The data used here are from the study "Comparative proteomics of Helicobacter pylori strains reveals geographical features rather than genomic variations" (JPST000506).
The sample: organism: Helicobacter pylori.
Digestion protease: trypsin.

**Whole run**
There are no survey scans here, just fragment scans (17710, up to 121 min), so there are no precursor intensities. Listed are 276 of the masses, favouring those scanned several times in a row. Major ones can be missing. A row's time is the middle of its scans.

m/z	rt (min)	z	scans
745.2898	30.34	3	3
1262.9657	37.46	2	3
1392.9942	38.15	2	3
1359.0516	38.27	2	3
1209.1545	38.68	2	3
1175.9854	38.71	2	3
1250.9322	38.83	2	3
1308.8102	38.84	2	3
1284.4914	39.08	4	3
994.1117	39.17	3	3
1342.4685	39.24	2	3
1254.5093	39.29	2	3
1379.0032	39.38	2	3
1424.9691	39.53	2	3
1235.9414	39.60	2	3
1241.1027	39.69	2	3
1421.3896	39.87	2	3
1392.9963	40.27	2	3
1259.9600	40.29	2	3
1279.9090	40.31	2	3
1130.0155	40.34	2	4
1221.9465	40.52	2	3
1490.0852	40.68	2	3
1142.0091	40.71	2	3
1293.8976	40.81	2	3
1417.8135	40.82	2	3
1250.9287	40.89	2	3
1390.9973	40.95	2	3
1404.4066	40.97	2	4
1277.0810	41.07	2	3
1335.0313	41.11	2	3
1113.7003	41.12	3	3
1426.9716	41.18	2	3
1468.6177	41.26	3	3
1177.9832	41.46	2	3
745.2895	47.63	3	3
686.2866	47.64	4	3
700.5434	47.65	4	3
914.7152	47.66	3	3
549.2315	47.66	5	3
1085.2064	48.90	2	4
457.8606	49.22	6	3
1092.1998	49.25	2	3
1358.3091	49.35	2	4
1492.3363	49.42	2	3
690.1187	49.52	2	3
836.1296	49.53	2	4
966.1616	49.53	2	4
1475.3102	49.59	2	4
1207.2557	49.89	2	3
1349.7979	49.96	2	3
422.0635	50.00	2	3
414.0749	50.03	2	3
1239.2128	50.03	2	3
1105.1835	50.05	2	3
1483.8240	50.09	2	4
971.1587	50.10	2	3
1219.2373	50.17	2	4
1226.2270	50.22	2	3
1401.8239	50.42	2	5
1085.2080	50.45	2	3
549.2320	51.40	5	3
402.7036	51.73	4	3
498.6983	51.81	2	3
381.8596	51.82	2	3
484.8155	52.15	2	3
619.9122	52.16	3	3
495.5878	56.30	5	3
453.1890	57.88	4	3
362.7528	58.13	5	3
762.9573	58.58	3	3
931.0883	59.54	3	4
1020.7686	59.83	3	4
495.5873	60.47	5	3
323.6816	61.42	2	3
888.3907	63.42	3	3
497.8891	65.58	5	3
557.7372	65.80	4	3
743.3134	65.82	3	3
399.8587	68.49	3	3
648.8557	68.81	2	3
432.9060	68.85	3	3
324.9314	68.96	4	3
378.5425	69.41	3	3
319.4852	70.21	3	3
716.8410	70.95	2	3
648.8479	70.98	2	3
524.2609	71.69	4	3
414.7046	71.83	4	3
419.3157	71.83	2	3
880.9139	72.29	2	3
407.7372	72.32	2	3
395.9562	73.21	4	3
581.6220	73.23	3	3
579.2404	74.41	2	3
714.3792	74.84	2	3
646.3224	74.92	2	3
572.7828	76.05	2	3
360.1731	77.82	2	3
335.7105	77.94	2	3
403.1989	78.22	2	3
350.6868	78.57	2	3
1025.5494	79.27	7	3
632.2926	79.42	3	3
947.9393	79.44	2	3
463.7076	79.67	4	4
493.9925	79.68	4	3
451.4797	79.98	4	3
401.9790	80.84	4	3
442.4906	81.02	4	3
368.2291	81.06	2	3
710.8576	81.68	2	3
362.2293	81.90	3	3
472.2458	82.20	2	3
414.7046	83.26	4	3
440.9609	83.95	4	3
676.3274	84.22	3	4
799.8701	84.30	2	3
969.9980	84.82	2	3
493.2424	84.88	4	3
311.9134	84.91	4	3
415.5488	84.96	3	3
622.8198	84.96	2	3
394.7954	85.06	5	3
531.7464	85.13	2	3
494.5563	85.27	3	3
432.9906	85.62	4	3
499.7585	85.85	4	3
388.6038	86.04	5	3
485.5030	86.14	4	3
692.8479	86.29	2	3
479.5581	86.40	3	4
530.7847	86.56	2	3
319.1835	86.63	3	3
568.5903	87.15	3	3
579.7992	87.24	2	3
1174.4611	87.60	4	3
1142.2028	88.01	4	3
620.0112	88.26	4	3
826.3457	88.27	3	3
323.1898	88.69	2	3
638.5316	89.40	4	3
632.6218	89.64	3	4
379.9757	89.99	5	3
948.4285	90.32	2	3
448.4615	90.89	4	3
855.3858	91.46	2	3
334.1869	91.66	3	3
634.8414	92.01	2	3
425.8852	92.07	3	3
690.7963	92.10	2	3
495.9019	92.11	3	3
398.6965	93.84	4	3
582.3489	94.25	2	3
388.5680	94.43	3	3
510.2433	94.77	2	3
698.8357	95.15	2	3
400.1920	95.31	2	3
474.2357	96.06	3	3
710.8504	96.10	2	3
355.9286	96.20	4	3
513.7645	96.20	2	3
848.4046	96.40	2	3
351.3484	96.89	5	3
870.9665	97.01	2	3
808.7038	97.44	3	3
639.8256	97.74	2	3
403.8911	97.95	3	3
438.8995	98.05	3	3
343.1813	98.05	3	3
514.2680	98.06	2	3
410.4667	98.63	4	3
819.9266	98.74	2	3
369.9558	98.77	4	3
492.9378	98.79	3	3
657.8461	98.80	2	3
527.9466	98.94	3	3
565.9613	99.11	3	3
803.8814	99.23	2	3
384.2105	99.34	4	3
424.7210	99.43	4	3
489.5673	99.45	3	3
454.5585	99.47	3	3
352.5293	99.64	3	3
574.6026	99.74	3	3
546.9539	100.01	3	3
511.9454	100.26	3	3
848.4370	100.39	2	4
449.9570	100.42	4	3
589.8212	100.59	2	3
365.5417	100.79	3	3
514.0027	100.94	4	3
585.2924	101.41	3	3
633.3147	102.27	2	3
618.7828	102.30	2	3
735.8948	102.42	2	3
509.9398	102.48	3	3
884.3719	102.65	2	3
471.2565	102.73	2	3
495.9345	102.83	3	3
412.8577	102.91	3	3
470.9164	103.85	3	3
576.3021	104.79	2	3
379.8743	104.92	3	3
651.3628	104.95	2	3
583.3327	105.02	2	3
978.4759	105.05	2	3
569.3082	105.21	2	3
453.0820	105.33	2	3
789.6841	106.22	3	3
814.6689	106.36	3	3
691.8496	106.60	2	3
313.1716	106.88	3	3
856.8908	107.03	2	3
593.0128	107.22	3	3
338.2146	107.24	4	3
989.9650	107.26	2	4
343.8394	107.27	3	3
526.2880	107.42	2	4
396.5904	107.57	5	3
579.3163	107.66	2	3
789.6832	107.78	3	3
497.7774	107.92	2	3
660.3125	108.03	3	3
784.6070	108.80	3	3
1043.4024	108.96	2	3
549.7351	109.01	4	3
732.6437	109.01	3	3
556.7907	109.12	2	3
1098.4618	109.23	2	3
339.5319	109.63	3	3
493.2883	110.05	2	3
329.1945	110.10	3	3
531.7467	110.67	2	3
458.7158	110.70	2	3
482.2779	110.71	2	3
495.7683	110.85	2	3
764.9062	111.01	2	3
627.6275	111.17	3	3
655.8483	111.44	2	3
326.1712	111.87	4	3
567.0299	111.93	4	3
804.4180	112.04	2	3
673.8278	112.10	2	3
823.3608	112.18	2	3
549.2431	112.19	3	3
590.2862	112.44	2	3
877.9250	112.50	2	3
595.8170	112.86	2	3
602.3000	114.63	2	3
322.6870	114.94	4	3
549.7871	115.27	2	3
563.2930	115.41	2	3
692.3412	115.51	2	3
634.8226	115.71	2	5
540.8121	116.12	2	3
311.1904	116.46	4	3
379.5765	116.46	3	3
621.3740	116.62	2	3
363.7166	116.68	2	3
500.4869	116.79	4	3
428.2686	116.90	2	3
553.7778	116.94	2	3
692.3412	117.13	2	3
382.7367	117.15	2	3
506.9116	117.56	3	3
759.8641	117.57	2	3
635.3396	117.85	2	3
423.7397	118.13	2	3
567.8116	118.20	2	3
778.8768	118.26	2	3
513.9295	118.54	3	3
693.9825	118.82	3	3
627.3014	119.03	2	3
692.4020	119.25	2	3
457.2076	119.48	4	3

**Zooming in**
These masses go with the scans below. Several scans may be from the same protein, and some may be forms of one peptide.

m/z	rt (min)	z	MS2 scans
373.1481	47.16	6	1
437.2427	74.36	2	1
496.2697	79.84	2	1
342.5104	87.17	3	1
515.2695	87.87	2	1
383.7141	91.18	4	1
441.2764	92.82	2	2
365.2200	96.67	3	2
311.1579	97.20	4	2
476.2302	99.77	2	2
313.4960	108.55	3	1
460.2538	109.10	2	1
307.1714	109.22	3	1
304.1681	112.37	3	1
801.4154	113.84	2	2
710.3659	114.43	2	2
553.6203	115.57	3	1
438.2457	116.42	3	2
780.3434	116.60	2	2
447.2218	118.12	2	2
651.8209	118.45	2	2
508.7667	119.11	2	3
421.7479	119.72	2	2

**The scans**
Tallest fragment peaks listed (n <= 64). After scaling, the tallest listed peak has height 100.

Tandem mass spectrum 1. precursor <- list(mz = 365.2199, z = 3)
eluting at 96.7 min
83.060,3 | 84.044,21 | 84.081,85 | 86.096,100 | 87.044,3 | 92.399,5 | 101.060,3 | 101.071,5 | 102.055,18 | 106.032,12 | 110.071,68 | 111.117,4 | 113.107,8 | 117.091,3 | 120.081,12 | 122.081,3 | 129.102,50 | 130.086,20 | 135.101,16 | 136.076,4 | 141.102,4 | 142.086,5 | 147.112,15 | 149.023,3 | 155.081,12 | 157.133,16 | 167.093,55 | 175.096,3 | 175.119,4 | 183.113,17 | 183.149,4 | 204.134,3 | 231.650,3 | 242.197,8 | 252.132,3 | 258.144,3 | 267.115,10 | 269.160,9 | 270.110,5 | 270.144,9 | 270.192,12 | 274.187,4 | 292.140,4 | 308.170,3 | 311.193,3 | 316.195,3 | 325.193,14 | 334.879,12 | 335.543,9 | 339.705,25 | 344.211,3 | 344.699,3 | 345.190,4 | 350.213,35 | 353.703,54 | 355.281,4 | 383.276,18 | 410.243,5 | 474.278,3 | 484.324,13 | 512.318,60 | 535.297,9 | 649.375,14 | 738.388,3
Annotation: {"L/I immonium": 86.10, "K-NH3 immonium": 84.08, "H immonium": 110.07, "b(4)": 512.32, "b(5) 2+": 353.70, "y(1)-H2O": 129.10, "E-H2O immonium": 84.04, "y(1)-NH3": 130.09, "E immonium": 102.06, "b(3)": 383.28, "y(1)": 147.11, "a(4)": 484.32, "b(2)": 270.19, "a(2)": 242.20, "Q immonium": 101.07, "b(6) 2+": 410.24, "a(3)": 355.28, "b(5)-NH3 2+": 345.19, "y(2)-NH3": 258.14, "b(7) 2+": 474.28, "b(5)-H2O 2+": 344.70}
Proposed sequence: RILEH[Carbamidomethyl]IQK
Certainty: 0.55
Not ruled out: none in contention
Protein: Fumarate reductase flavoprotein subunit (frdA, Q9ZMP0), if the peptide is right

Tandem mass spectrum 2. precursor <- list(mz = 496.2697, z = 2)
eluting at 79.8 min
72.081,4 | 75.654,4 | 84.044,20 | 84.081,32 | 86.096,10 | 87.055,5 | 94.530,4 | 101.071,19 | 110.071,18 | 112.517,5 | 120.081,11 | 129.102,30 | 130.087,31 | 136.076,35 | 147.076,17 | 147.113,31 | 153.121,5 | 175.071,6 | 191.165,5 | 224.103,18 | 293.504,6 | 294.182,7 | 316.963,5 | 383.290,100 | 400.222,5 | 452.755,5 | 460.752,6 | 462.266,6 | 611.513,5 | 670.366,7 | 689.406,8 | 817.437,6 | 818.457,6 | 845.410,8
Annotation: {"K-NH3 immonium": 84.08, "y(1)-NH3": 130.09, "y(1)": 147.11, "y(1)-H2O": 129.10, "Q-NH3 immonium": 84.04, "Q immonium": 101.07, "a(2)": 147.08, "F immonium": 120.08, "b(8)": 845.41, "y(6)": 689.41, "y(2)": 294.18, "y(4)": 462.27, "b(2)": 175.07, "y(8) 2+": 452.76}
Proposed sequence: SSQARPAFK
Certainty: 0.99
Not ruled out: none in contention
Protein: a variant or close relative of Methionine aminopeptidase (map, P56102)

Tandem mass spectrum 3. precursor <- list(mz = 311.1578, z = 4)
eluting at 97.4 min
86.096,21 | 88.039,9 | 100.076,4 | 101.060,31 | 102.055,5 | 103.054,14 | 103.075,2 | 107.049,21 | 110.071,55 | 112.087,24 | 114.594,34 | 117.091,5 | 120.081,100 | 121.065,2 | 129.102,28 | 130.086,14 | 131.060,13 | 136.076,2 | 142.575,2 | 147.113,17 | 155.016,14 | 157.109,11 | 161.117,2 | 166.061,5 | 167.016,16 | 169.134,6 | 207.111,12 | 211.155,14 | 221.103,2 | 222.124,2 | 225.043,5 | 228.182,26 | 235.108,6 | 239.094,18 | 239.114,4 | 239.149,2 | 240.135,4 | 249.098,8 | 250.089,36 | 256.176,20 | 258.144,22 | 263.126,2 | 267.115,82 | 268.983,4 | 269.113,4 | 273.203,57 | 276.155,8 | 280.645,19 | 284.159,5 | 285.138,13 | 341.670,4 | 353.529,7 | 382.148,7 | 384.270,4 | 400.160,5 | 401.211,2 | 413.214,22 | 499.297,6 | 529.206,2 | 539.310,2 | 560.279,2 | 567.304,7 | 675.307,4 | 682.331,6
Annotation: no ion series assigned
Proposed sequence: unidentified

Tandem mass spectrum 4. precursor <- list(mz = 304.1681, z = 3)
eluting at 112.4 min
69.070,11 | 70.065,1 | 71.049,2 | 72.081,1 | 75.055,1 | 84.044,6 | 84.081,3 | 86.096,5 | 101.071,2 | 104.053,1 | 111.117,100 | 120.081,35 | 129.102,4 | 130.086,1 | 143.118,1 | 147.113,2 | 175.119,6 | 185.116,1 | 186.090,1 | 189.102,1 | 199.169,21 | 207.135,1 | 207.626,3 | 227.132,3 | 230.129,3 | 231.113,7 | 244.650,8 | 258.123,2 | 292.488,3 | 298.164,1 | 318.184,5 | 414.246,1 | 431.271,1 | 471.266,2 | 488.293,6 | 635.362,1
Annotation: {"F immonium": 120.08, "y(4) 2+": 244.65, "y(4)": 488.29, "Q-NH3 immonium": 84.04, "y(1)": 175.12, "y(5) 2+": 318.18, "y(3)-NH3 2+": 207.63, "K-NH3 immonium": 84.08, "a(1)": 101.07, "b(2)-H2O": 258.12, "y(4)-NH3": 471.27, "prec-H2O 3+": 298.16, "y(3)-NH3": 414.25, "y(3)": 431.27, "y(5)": 635.36}
Proposed sequence: QFFGQKR
Certainty: 0.98
Not ruled out: none in contention
Protein: a variant or close relative of HopQ (hopQ, Q3KRX2)

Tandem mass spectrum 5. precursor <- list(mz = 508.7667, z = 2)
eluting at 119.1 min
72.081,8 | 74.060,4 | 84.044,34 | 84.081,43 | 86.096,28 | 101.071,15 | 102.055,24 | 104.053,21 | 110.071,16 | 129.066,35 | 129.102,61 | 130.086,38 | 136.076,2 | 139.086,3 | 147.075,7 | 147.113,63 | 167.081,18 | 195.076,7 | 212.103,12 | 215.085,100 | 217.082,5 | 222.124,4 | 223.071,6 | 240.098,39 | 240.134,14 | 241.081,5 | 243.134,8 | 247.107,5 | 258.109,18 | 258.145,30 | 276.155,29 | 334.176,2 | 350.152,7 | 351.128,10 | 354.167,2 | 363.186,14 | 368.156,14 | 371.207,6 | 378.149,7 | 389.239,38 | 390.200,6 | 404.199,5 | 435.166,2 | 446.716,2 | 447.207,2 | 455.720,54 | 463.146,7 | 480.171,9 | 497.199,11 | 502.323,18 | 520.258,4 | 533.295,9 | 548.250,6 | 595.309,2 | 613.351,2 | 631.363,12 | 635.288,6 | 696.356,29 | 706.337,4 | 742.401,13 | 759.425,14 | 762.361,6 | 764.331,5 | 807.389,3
Annotation: {"y(1)": 147.11, "y(1)-H2O": 129.10, "K-NH3 immonium": 84.08, "b(2)-H2O": 240.10, "y(3)": 389.24, "y(1)-NH3": 130.09, "E-H2O immonium": 84.04, "y(2)-H2O": 258.15, "y(2)": 276.16, "L/I immonium": 86.10, "a(1)": 102.06, "b(2)": 258.11, "y(4)": 502.32, "Q immonium": 101.07, "y(6)": 759.43, "b(3)-H2O": 368.16, "y(6)-NH3": 742.40, "y(5)": 631.36, "b(4)-H2O": 497.20, "y(6)-H2O 2+": 371.21, "b(2)-NH3": 241.08, "y(5)-H2O": 613.35}
Proposed sequence: EQQEILEK
Certainty: 0.65
Not ruled out: EQQELLEK (confidence 0.35)
Mass alone cannot separate the I and L versions.
Protein: Trigger factor (tig, P56420) (or a close relative)

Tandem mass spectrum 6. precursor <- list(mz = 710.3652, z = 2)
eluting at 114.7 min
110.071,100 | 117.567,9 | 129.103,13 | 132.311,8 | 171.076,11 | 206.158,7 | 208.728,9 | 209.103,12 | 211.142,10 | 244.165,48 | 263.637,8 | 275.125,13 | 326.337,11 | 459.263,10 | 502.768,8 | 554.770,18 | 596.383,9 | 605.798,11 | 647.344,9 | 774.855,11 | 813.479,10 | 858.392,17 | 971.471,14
Annotation: {"H immonium": 110.07, "y(2)": 244.17, "y(9) 2+": 554.77, "y(7)": 858.39, "y(8)": 971.47, "y(1)-H2O": 129.10, "b(2)": 211.14}
Proposed sequence: PLTHLNEENQPK
Certainty: 0.90
Not ruled out: none in contention
Protein: Cyclic pyranopterin monophosphate synthase (moaC, Q48260)

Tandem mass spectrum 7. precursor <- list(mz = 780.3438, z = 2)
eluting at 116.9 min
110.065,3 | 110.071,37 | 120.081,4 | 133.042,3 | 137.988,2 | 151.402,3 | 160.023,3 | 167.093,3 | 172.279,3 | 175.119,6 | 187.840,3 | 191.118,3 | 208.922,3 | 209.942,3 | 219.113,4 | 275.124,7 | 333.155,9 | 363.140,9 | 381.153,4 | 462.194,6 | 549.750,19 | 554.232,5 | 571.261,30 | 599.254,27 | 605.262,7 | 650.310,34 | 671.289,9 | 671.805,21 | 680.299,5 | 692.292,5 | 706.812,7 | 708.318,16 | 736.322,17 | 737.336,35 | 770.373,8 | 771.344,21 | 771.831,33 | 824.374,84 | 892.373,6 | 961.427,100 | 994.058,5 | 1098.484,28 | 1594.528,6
Annotation: {"y(8)": 961.43, "y(7)": 824.37, "H immonium": 110.07, "y(6)": 737.34, "y(5)": 650.31, "prec-NH3 2+": 771.83, "a(5)": 571.26, "y(9)": 1098.48, "b(5)": 599.25, "prec-H2O 2+": 771.34, "y(9) 2+": 549.75, "b(6)": 736.32, "a(6)": 708.32, "b(3)": 333.16, "y(11) 2+": 671.29, "NEH-H2O internal": 363.14, "y(10)-H2O 2+": 605.26, "HH internal": 275.12, "y(12) 2+": 706.81, "y(1)": 175.12, "b(4)": 462.19, "b(8)-H2O": 892.37, "NEH internal": 381.15, "F immonium": 120.08, "b(2)": 219.11, "a(2)": 191.12, "C(cam) immonium": 133.04}
Proposed sequence: FANEHHSSPC[Carbamidomethyl]AFR
Certainty: 0.99
Not ruled out: none in contention
Protein: a variant or close relative of 1-deoxy-D-xylulose-5-phosphate synthase (dxs, O25121)

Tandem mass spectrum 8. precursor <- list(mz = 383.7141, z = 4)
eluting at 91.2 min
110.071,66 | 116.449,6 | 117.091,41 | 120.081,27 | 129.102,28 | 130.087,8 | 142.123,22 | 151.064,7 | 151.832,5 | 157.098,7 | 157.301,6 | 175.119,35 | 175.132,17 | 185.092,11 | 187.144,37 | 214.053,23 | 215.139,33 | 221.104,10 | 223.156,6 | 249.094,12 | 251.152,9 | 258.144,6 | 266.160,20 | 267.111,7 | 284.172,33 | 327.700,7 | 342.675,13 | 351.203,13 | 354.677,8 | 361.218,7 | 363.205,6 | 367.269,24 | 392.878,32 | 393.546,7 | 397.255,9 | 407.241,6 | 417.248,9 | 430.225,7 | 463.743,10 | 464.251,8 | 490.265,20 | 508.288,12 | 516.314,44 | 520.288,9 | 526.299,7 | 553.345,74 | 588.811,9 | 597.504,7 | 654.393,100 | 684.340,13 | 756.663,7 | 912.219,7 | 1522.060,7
Annotation: {"H immonium": 110.07, "y(1)": 175.12, "y(9) 3+": 392.88, "y(4)": 490.27, "y(5)": 684.34, "y(5) 2+": 342.68, "y(7) 2+": 463.74, "y(9) 2+": 588.81, "y(8) 2+": 520.29, "y(3)": 361.22}
Proposed sequence: IIEHINKH[Carbamidomethyl]ESVR
Certainty: 0.75
Not ruled out: none in contention
Protein: a variant or close relative of Peptidoglycan deacetylase (pgdA, O25080), if the peptide is right

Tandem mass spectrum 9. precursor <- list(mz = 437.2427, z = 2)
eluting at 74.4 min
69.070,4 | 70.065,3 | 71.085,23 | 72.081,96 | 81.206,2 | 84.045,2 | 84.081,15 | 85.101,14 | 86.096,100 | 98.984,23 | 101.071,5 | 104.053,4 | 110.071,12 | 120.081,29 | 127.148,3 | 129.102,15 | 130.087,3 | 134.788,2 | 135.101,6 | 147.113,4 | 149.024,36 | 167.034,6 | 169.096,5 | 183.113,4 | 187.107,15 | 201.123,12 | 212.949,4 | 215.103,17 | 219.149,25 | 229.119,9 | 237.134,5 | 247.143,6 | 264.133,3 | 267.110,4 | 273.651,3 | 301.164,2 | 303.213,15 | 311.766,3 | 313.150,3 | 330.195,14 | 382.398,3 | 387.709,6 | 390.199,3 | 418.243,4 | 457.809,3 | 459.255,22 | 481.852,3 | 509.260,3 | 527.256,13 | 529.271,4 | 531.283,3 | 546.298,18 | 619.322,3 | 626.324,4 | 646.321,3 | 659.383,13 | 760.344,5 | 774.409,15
Annotation: {"L/I immonium": 86.10, "V immonium": 72.08, "y(4)": 546.30, "b(2)": 215.10, "y(6)": 774.41, "y(2)": 303.21, "K-NH3 immonium": 84.08, "y(1)-H2O": 129.10, "a(2)": 187.11, "y(5) 2+": 330.20, "y(5)": 659.38, "DI-CO internal": 201.12, "DI internal": 229.12, "y(6) 2+": 387.71, "Q immonium": 101.07, "y(3)": 418.24, "y(4)-NH3": 529.27, "y(1)": 147.11, "y(1)-NH3": 130.09, "y(4) 2+": 273.65, "Q-NH3 immonium": 84.05}
Proposed sequence: VDIQDRK
Certainty: 0.99
Not ruled out: none in contention
Protein: Fumarate reductase flavoprotein subunit (frdA, Q9ZMP0)

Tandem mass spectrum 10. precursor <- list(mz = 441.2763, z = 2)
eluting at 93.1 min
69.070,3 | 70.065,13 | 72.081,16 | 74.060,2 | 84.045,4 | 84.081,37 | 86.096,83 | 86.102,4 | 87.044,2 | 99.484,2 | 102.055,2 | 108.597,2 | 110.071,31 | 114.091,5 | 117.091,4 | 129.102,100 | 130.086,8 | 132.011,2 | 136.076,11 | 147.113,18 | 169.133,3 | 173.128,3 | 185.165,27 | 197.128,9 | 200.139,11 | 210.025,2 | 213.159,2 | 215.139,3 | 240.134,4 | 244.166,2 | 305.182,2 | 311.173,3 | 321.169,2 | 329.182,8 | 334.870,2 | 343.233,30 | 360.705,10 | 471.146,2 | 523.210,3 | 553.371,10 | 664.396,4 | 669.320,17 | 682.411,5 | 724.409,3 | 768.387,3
Annotation: {"y(1)-H2O": 129.10, "L/I immonium": 86.10, "K-NH3 immonium": 84.08, "y(3)": 343.23, "y(1)": 147.11, "V immonium": 72.08, "P immonium": 70.07, "b(2)": 200.14, "y(5)": 553.37, "PV internal": 197.13, "y(1)-NH3": 130.09, "b(3)": 329.18, "y(6)": 682.41, "E-H2O immonium": 84.05, "y(6)-H2O": 664.40, "b(3)-H2O": 311.17, "PV-CO internal": 169.13, "E immonium": 102.06}
Proposed sequence: AKEPIPVK
Certainty: 0.95
Not ruled out: none in contention
Protein: RNA polymerase sigma factor RpoD (rpoD, P55993)

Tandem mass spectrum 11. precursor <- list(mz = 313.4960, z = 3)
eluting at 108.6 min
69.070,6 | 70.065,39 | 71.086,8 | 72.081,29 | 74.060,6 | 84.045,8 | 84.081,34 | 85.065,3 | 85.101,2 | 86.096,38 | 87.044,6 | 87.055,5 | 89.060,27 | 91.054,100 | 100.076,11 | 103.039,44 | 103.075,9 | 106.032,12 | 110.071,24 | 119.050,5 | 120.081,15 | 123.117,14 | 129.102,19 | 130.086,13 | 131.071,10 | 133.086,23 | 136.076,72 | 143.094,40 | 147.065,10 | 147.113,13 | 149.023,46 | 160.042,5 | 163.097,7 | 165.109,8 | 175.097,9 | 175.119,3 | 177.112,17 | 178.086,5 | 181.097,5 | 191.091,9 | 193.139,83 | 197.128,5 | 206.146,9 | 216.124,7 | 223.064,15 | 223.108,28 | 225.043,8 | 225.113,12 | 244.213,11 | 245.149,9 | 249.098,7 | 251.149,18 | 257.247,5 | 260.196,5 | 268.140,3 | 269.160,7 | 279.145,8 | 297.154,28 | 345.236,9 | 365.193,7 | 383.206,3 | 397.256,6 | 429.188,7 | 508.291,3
Annotation: {"Y immonium": 136.08, "L/I immonium": 86.10, "K-NH3 immonium": 84.08, "a(2)": 223.11, "H immonium": 110.07, "y(1)-H2O": 129.10, "y(1)": 147.11, "y(1)-NH3": 130.09, "Q-NH3 immonium": 84.05, "y(3)": 397.26, "y(1) 2+": 74.06, "y(2)": 260.20, "y(4)-NH3": 508.29}
Proposed sequence: SYYQHLK
Certainty: 0.55
Not ruled out: none in contention
Protein: UDP-N-acetylmuramoyl-L-alanyl-D-glutamate--2,6-diaminopimelate ligase (murE, A0AAW8XCD6), if the peptide is right

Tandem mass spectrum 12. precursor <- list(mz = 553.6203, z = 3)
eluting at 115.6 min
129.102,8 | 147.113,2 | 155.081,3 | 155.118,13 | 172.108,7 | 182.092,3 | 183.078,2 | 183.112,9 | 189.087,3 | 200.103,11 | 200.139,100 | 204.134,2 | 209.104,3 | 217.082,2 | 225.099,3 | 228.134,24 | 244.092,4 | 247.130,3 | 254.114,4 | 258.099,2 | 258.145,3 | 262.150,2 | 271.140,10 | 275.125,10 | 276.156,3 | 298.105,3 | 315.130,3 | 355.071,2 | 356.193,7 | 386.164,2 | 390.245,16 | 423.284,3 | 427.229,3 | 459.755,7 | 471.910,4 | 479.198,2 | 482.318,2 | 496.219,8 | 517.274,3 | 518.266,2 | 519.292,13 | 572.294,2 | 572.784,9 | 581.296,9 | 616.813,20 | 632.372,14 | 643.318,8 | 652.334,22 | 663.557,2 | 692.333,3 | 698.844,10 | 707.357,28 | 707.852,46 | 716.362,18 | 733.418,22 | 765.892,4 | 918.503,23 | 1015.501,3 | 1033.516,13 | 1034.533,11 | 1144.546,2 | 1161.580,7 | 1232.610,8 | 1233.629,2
Annotation: {"a(2)": 200.14, "y(13)-NH3 2+": 707.85, "y(13)-H2O 2+": 707.36, "b(2)": 228.13, "y(8)": 918.50, "y(12) 2+": 652.33, "y(6)": 733.42, "y(11) 2+": 616.81, "y(13) 2+": 716.36, "y(3)": 390.25, "y(5)": 632.37, "y(4)": 519.29, "y(9)": 1033.52, "QA internal": 200.10, "QAA internal": 271.14, "y(10)-NH3 2+": 572.78, "y(10) 2+": 581.30, "y(11)": 1232.61, "y(12)-H2O 2+": 643.32, "y(1)-H2O": 129.10, "y(10)": 1161.58, "b(3)": 356.19, "y(8) 2+": 459.76, "QA-CO internal": 172.11, "QD internal": 244.09, "y(14) 2+": 765.89, "ES-CO internal": 189.09, "AQD internal": 315.13, "b(4)": 427.23, "y(9)-H2O": 1015.50, "y(9) 2+": 517.27, "y(10)-NH3": 1144.55, "ES internal": 217.08, "y(10)-H2O 2+": 572.29, "y(1)": 147.11, "AAQD internal": 386.16}
Proposed sequence: [Carbamidomethyl]-AVQAAQDGQTLESRK
Certainty: 0.85
Not ruled out: none in contention
Protein: a variant or close relative of Flagellin B (flaB, Q9ZMV8)

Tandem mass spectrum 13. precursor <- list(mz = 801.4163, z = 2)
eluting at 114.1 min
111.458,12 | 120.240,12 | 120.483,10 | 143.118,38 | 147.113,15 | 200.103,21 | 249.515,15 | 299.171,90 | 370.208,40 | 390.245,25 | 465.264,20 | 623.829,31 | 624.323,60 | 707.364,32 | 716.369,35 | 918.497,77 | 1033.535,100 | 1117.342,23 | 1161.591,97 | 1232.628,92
Compared with scan 12, this peptide measures about 57.02 Da lighter. Shared peaks include that scan's y(1), y(3), y(8), y(9), y(10), y(11) and y(13) 2+. Moved by the same mass: scan 12's b(3) to 299.17, b(4) to 370.21.
Annotation: {"y(9)": 1033.54, "y(10)": 1161.59, "y(11)": 1232.63, "b(3)": 299.17, "y(8)": 918.50, "b(4)": 370.21, "a(2)": 143.12, "y(13) 2+": 716.37, "y(13)-H2O 2+": 707.36, "y(3)": 390.25, "QA internal": 200.10, "y(1)": 147.11}
Proposed sequence: AVQAAQDGQTLESRK
Certainty: 0.99
Not ruled out: none in contention
Protein: a variant or close relative of Flagellin B (flaB, Q9ZMV8)

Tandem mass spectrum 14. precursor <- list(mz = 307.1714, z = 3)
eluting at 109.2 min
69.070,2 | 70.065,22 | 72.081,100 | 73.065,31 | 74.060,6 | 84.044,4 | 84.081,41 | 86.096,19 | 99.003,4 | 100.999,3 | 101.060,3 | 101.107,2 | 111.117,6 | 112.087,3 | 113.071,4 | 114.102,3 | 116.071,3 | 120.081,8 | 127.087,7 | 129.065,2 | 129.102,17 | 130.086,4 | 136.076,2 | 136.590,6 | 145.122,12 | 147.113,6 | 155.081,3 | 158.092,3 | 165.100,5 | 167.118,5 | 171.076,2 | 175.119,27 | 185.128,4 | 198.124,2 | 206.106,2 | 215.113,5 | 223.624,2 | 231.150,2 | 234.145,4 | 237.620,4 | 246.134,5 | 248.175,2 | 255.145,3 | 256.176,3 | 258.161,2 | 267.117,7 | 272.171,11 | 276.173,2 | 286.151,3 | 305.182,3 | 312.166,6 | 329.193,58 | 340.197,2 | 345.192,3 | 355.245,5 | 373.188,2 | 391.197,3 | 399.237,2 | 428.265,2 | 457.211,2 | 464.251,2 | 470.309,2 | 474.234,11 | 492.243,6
Annotation: {"V immonium": 72.08, "y(3)": 329.19, "K-NH3 immonium": 84.08, "y(1)": 175.12, "P immonium": 70.07, "y(2)": 272.17, "b(4)-H2O": 474.23, "F immonium": 120.08, "GP-CO internal": 127.09, "T immonium": 74.06, "b(4)": 492.24, "y(3)-NH3": 312.17, "y(2) 2+": 136.59, "y(3) 2+": 165.10, "b(4)-H2O 2+": 237.62, "b(3)": 391.20, "y(1)-NH3": 158.09, "y(2)-NH3": 255.15, "R-NH3 immonium": 112.09, "GP internal": 155.08, "a(2)": 248.18, "y(4)": 428.27, "a(1)": 101.11, "a(4)": 464.25, "b(3)-H2O": 373.19, "b(2)": 276.17, "b(2)-H2O": 258.16}
Proposed sequence: KFDTVGPR
Certainty: 0.99
Not ruled out: none in contention
Protein: Protein-export membrane protein SecF (secF, A0AB74KMZ8)

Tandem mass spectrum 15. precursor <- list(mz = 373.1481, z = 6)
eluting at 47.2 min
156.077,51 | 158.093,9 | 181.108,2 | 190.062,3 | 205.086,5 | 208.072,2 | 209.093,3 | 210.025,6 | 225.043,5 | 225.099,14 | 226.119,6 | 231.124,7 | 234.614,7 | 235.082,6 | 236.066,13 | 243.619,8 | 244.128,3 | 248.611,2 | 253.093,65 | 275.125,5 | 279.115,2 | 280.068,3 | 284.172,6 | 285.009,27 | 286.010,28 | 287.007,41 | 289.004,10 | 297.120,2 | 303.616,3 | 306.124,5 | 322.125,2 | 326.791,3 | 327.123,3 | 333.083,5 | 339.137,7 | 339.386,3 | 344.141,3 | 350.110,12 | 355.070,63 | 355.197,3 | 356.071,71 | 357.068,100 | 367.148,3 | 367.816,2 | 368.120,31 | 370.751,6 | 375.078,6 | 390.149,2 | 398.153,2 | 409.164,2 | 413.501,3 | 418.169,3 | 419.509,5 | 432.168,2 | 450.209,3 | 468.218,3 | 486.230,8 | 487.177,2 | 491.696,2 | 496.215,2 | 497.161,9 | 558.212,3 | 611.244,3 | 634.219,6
Annotation: {"b(2)": 253.09, "y(1)": 156.08, "b(3)": 368.12, "a(2)": 225.10, "b(3)-H2O": 350.11, "HDED internal": 497.16, "y(4) 2+": 243.62, "y(4)": 486.23, "y(4)-H2O 2+": 234.61, "b(2)-H2O": 235.08, "y(2)": 284.17, "y(10) 3+": 419.51, "b(5) 2+": 306.12, "b(5)": 611.24, "y(4)-H2O": 468.22, "b(9) 2+": 558.21, "b(8) 3+ 13C": 327.12, "b(10) 3+": 418.17, "b(8) 3+": 326.79, "HDDK internal": 496.22, "b(5)-H2O 2+": 297.12, "y(8) 2+": 491.70, "HDH internal": 390.15, "b(7) 2+": 432.17}
Proposed sequence: DHDDKDHDHHDEDHSDKH
Certainty: 0.99
Not ruled out: none in contention
Protein: DUF1104 domain-containing protein (F7218_05370, A0A7K1P0Q4)

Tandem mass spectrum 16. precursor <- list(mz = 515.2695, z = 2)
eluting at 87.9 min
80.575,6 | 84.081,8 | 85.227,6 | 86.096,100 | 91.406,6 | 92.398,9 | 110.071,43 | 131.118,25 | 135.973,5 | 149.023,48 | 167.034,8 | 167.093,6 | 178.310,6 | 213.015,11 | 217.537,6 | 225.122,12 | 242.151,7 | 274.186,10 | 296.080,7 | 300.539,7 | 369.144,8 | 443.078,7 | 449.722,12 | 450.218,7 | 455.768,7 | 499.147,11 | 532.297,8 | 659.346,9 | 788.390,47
Annotation: {"L/I immonium": 86.10, "y(6)": 788.39, "b(2)-NH3": 225.12, "y(7)-H2O 2+": 449.72, "y(5)": 659.35, "b(2)": 242.15, "y(7)-NH3 2+": 450.22}
Proposed sequence: IQEQVQER
Certainty: 0.45
Not ruled out: none in contention
Protein: Arginine decarboxylase (B0X69_01055, A0A1Q2SC90), if the peptide is right

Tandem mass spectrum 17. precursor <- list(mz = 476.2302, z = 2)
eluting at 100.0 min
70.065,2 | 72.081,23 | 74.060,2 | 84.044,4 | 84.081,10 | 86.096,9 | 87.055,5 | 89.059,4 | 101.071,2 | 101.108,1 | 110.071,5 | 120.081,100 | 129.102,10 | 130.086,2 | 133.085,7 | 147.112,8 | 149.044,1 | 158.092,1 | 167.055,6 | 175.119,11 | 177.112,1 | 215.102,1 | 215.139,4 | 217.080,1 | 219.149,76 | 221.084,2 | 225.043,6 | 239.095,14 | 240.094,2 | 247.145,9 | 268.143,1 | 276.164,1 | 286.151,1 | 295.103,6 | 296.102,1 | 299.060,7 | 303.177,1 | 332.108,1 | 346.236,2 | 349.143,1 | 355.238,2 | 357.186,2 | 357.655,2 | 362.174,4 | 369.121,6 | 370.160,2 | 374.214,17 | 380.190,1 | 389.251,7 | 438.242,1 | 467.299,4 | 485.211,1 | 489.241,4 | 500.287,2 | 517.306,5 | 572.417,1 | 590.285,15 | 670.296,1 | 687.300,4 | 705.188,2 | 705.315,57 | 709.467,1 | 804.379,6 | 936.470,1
Annotation: {"F immonium": 120.08, "a(2)": 219.15, "y(6)": 705.32, "V immonium": 72.08, "y(3)": 374.21, "y(5)": 590.29, "y(1)": 175.12, "b(2)": 247.15, "y(7)": 804.38, "y(6)-H2O": 687.30, "y(4)": 489.24, "b(3)": 362.17, "Q-NH3 immonium": 84.04, "Q immonium": 101.07, "y(3)-NH3": 357.19, "T immonium": 74.06, "y(2)-NH3": 286.15, "DTD internal": 332.11, "y(2)": 303.18, "DT internal": 217.08, "y(1)-NH3": 158.09, "VD internal": 215.10}
Proposed sequence: FVDTDAQR
Certainty: 0.99
Not ruled out: none in contention
Protein: a variant or close relative of Trigger factor (tig, P56420)

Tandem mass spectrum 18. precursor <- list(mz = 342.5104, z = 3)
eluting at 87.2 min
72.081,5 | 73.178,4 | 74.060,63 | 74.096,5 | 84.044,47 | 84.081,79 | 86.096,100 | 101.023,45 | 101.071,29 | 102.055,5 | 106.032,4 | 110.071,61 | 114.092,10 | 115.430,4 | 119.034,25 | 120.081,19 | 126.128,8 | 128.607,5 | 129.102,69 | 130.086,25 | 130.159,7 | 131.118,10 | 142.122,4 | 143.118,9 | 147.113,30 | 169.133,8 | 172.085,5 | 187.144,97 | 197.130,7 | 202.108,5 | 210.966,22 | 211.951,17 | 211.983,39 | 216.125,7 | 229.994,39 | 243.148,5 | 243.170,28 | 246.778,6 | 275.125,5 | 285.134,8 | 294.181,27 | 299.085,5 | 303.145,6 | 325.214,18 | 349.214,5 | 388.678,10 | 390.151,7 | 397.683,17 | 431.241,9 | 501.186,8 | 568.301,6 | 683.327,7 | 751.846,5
Annotation: {"L/I immonium": 86.10, "a(2)": 187.14, "K-NH3 immonium": 84.08, "y(1)-H2O": 129.10, "y(1) 2+": 74.06, "H immonium": 110.07, "Q-NH3 immonium": 84.04, "y(1)": 147.11, "Q immonium": 101.07, "y(2)": 294.18, "y(1)-NH3": 130.09, "F immonium": 120.08, "y(6)-NH3 2+": 397.68, "y(3)": 431.24, "HF internal": 285.13, "b(2)-H2O": 197.13, "DHH internal": 390.15, "y(3) 2+": 216.13, "y(5)": 683.33, "y(4)": 568.30, "HH internal": 275.13}
Proposed sequence: TLQDHHFK
Certainty: 0.98
Not ruled out: none in contention
Protein: Uroporphyrinogen-III synthase (C2842_06355, A0AAC8N1Z3)

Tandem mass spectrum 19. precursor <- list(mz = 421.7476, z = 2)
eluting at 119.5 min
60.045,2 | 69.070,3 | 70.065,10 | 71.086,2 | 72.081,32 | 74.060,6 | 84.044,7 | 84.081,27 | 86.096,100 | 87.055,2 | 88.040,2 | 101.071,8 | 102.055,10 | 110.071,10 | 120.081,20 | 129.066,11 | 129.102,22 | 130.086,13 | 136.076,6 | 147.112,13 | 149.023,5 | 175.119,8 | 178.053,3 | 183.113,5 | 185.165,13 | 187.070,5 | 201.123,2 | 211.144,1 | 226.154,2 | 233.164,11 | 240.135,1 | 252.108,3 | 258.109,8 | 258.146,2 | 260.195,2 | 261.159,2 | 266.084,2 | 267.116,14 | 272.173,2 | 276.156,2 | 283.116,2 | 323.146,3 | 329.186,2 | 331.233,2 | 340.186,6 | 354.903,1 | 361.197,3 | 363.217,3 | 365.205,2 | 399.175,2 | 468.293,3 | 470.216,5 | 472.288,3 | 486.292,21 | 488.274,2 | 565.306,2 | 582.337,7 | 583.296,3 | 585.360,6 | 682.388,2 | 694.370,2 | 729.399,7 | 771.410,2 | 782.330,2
Annotation: {"L/I immonium": 86.10, "K-NH3 immonium": 84.08, "y(1)-H2O": 129.10, "F immonium": 120.08, "y(1)-NH3": 130.09, "y(1)": 147.11, "a(2)": 233.16, "H immonium": 110.07, "y(6)": 729.40, "y(5)": 582.34, "FNHA internal": 470.22, "y(4)": 468.29, "NHA internal": 323.15, "NH internal": 252.11, "b(5)": 583.30, "N immonium": 87.06, "b(2)": 261.16, "y(3)": 331.23, "y(5)-NH3": 565.31, "FNH internal": 399.18, "y(6) 2+": 365.21, "y(2)": 260.20}
Proposed sequence: IFNHALK
Certainty: 0.99
Not ruled out: none in contention
Protein: Quinolinate synthase (nadA, Q9ZJN1)

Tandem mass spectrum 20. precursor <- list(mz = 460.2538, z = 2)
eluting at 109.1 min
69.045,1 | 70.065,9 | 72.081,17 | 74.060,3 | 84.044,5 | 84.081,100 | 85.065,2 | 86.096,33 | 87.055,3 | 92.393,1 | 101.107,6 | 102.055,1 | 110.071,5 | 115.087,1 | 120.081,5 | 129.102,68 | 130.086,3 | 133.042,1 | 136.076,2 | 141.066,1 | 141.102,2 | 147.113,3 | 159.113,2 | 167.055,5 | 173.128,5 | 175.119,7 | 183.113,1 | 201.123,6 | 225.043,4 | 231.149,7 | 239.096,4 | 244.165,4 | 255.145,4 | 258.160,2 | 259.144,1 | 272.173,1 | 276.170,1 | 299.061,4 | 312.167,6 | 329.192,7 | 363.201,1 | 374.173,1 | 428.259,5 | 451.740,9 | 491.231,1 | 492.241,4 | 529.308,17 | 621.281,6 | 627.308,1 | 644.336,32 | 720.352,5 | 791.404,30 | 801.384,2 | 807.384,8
The same neutral mass as scan 14, at another charge and at about the same time. Shared peaks include scan 14's b(2), b(4), y(1), y(2), y(3) and y(4).
Annotation: {"K-NH3 immonium": 84.08, "y(6)": 644.34, "y(7)": 791.40, "y(5)": 529.31, "V immonium": 72.08, "prec-NH3 2+": 451.74, "P immonium": 70.07, "y(3)": 329.19, "y(1)": 175.12, "y(3)-NH3": 312.17, "a(1)": 101.11, "y(4)": 428.26, "F immonium": 120.08, "b(4)": 492.24, "y(2)-NH3": 255.15, "T immonium": 74.06, "b(2)-H2O": 258.16, "b(2)-NH3": 259.14, "b(2)": 276.17, "b(3)-NH3": 374.17, "y(2)": 272.17, "y(6)-NH3": 627.31, "a(3)": 363.20}
Proposed sequence: KFDTVGPR
Certainty: 0.99
Not ruled out: none in contention
Protein: Protein-export membrane protein SecF (secF, A0AB74KMZ8)

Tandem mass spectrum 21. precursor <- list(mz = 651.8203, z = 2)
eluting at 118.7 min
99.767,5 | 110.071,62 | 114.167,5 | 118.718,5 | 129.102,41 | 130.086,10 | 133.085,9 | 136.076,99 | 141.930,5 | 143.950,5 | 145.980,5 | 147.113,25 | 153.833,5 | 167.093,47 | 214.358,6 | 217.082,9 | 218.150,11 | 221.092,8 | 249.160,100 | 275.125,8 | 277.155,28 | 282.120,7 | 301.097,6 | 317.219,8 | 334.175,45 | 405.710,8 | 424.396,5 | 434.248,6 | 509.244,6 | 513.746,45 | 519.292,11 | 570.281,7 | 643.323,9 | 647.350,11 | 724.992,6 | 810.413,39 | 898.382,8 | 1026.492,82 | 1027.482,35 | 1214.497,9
Annotation: {"a(2)": 249.16, "Y immonium": 136.08, "y(8)": 1026.49, "y(8) 2+": 513.75, "y(1)-H2O": 129.10, "y(6)": 810.41, "b(2)": 277.16, "y(1)": 147.11, "y(4)": 519.29, "y(5)": 647.35, "y(1)-NH3": 130.09, "SE internal": 217.08, "y(6) 2+": 405.71, "y(9) 2+": 570.28}
Proposed sequence: YLSEYQESRK
Certainty: 0.99
Not ruled out: none in contention
Protein: Uroporphyrinogen decarboxylase (hemE, O25325)

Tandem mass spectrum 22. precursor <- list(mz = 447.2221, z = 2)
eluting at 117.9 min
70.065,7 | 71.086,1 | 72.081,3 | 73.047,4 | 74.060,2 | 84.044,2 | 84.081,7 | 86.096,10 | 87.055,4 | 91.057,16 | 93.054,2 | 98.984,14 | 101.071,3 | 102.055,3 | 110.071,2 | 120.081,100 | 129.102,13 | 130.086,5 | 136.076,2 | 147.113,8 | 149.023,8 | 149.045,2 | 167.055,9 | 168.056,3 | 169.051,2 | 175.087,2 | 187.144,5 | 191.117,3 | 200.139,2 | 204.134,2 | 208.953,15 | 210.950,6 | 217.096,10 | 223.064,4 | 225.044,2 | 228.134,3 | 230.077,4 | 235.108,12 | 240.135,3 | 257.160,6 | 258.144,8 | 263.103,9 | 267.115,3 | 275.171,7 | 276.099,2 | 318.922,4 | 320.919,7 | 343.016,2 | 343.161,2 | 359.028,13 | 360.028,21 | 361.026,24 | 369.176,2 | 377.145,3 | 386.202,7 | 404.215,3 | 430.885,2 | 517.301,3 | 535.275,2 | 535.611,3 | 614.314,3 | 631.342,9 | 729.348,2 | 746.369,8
Annotation: {"F immonium": 120.08, "y(1)-H2O": 129.10, "a(2)": 235.11, "L/I immonium": 86.10, "y(5)": 631.34, "b(2)": 263.10, "y(6)": 746.37, "y(2)-NH3": 258.14, "y(1)": 147.11, "y(3)-H2O": 386.20, "K-NH3 immonium": 84.08, "y(2)": 275.17, "y(2)-H2O": 257.16, "y(1)-NH3": 130.09, "DN internal": 230.08, "N immonium": 87.06, "NL internal": 228.13, "E immonium": 102.06, "y(4)": 517.30, "y(3)": 404.22, "b(3)": 377.15, "Q immonium": 101.07, "y(5)-NH3": 614.31, "E-H2O immonium": 84.04, "DNL internal": 343.16, "NL-CO internal": 200.14, "y(6)-NH3": 729.35}
Proposed sequence: FDNLEQK
Certainty: 0.99
Not ruled out: none in contention
Protein: Cag pathogenicity island protein (cagA, Q8KZH6)

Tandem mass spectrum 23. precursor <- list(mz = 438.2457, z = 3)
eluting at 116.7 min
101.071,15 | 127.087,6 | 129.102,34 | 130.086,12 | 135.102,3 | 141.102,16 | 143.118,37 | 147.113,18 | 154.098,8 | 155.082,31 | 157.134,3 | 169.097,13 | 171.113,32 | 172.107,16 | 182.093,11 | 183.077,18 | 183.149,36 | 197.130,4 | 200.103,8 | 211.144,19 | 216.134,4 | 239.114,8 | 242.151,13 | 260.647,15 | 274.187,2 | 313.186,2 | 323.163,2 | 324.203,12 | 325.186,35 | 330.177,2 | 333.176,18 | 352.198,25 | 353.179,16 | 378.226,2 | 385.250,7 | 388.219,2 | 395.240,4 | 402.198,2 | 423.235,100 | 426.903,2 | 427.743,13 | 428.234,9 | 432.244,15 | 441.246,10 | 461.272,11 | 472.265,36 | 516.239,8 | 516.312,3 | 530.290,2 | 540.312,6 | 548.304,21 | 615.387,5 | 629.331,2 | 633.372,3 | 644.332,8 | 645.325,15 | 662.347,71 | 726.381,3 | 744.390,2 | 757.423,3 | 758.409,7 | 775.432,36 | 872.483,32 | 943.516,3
Annotation: {"b(5)-H2O": 423.24, "y(6)": 662.35, "GL-CO internal": 143.12, "y(9) 2+": 472.27, "PL-CO internal": 183.15, "y(7)": 775.43, "PLN internal": 325.19, "y(1)-H2O": 129.10, "y(8)": 872.48, "GL internal": 171.11, "b(4)-H2O": 352.20, "y(5)": 548.30, "PL internal": 211.14, "b(2)-NH3": 183.08, "y(1)": 147.11, "y(3)": 333.18, "a(2)": 172.11, "b(4)-NH3": 353.18, "AP-CO internal": 141.10, "prec-H2O 3+": 432.24, "a(1)": 101.07, "y(6)-NH3": 645.33, "y(8)-H2O 2+": 427.74, "AP internal": 169.10, "AGL internal": 242.15, "y(1)-NH3": 130.09, "b(2)-H2O": 182.09, "y(4)": 461.27, "b(5)": 441.25, "y(8)-NH3 2+": 428.23, "b(2)": 200.10, "y(6)-H2O": 644.33, "b(3)-H2O": 239.11, "y(7)-NH3": 758.41, "PLNSK internal": 540.31, "SK internal": 216.13, "y(9)": 943.52, "y(7)-H2O": 757.42, "b(7)-H2O": 633.37, "AGLA internal": 313.19, "y(7) 2+": 388.22, "NSK internal": 330.18, "y(6)-NH3 2+": 323.16, "y(5)-H2O": 530.29, "SKGE internal": 402.20}
Proposed sequence: QAGLAPLNSKGEK
Certainty: 0.99
Not ruled out: none in contention
Protein: HopQ (hopQ, Q3KRX2)

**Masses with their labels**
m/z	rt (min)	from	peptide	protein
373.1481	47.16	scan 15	DHDDKDHDHHDEDHSDKH	DUF1104 domain-containing protein (A0A7K1P0Q4)
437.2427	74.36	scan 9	VDIQDRK	frdA
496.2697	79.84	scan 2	SSQARPAFK	a variant or close relative of map
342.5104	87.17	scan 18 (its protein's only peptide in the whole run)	TLQDHHFK	Uroporphyrinogen-III synthase (A0AAC8N1Z3) (rests on one peptide)
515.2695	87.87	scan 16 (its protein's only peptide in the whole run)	IQEQVQER (only a guess)	Arginine decarboxylase (A0A1Q2SC90), if the peptide is right (rests on one peptide)
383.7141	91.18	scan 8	IIEHINKH[Carbamidomethyl]ESVR (uncertain)	a variant or close relative of pgdA, if the peptide is right
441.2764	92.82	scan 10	AKEPIPVK	rpoD
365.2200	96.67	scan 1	RILEH[Carbamidomethyl]IQK (uncertain)	frdA, if the peptide is right
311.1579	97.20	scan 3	unknown	-
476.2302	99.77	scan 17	FVDTDAQR	a variant or close relative of tig
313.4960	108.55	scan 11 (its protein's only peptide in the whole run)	SYYQHLK (uncertain)	murE, if the peptide is right (rests on one peptide)
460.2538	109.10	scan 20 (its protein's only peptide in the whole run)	KFDTVGPR	secF (rests on one peptide)
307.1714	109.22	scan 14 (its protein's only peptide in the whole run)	KFDTVGPR	secF (rests on one peptide)
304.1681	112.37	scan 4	QFFGQKR	a variant or close relative of hopQ
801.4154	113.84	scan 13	AVQAAQDGQTLESRK	a variant or close relative of flaB
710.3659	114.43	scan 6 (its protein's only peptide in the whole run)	PLTHLNEENQPK	moaC (rests on one peptide)
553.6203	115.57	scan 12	[Carbamidomethyl]-AVQAAQDGQTLESRK	a variant or close relative of flaB
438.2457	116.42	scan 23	QAGLAPLNSKGEK	hopQ
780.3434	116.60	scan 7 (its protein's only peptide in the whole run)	FANEHHSSPC[Carbamidomethyl]AFR	a variant or close relative of dxs (rests on one peptide)
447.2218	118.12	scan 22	FDNLEQK	cagA
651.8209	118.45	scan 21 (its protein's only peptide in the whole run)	YLSEYQESRK	hemE (rests on one peptide)
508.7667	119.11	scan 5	EQQEILEK (I or L uncertain)	tig (or a close relative)
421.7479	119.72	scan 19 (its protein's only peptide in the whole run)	IFNHALK	nadA (rests on one peptide)

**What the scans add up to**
- Scans 4 and 23: 2 peptides of HopQ (hopQ, Q3KRX2) or of its close relatives.
- Scans 5 and 17: 2 peptides of Trigger factor (tig, P56420) or of its close relatives.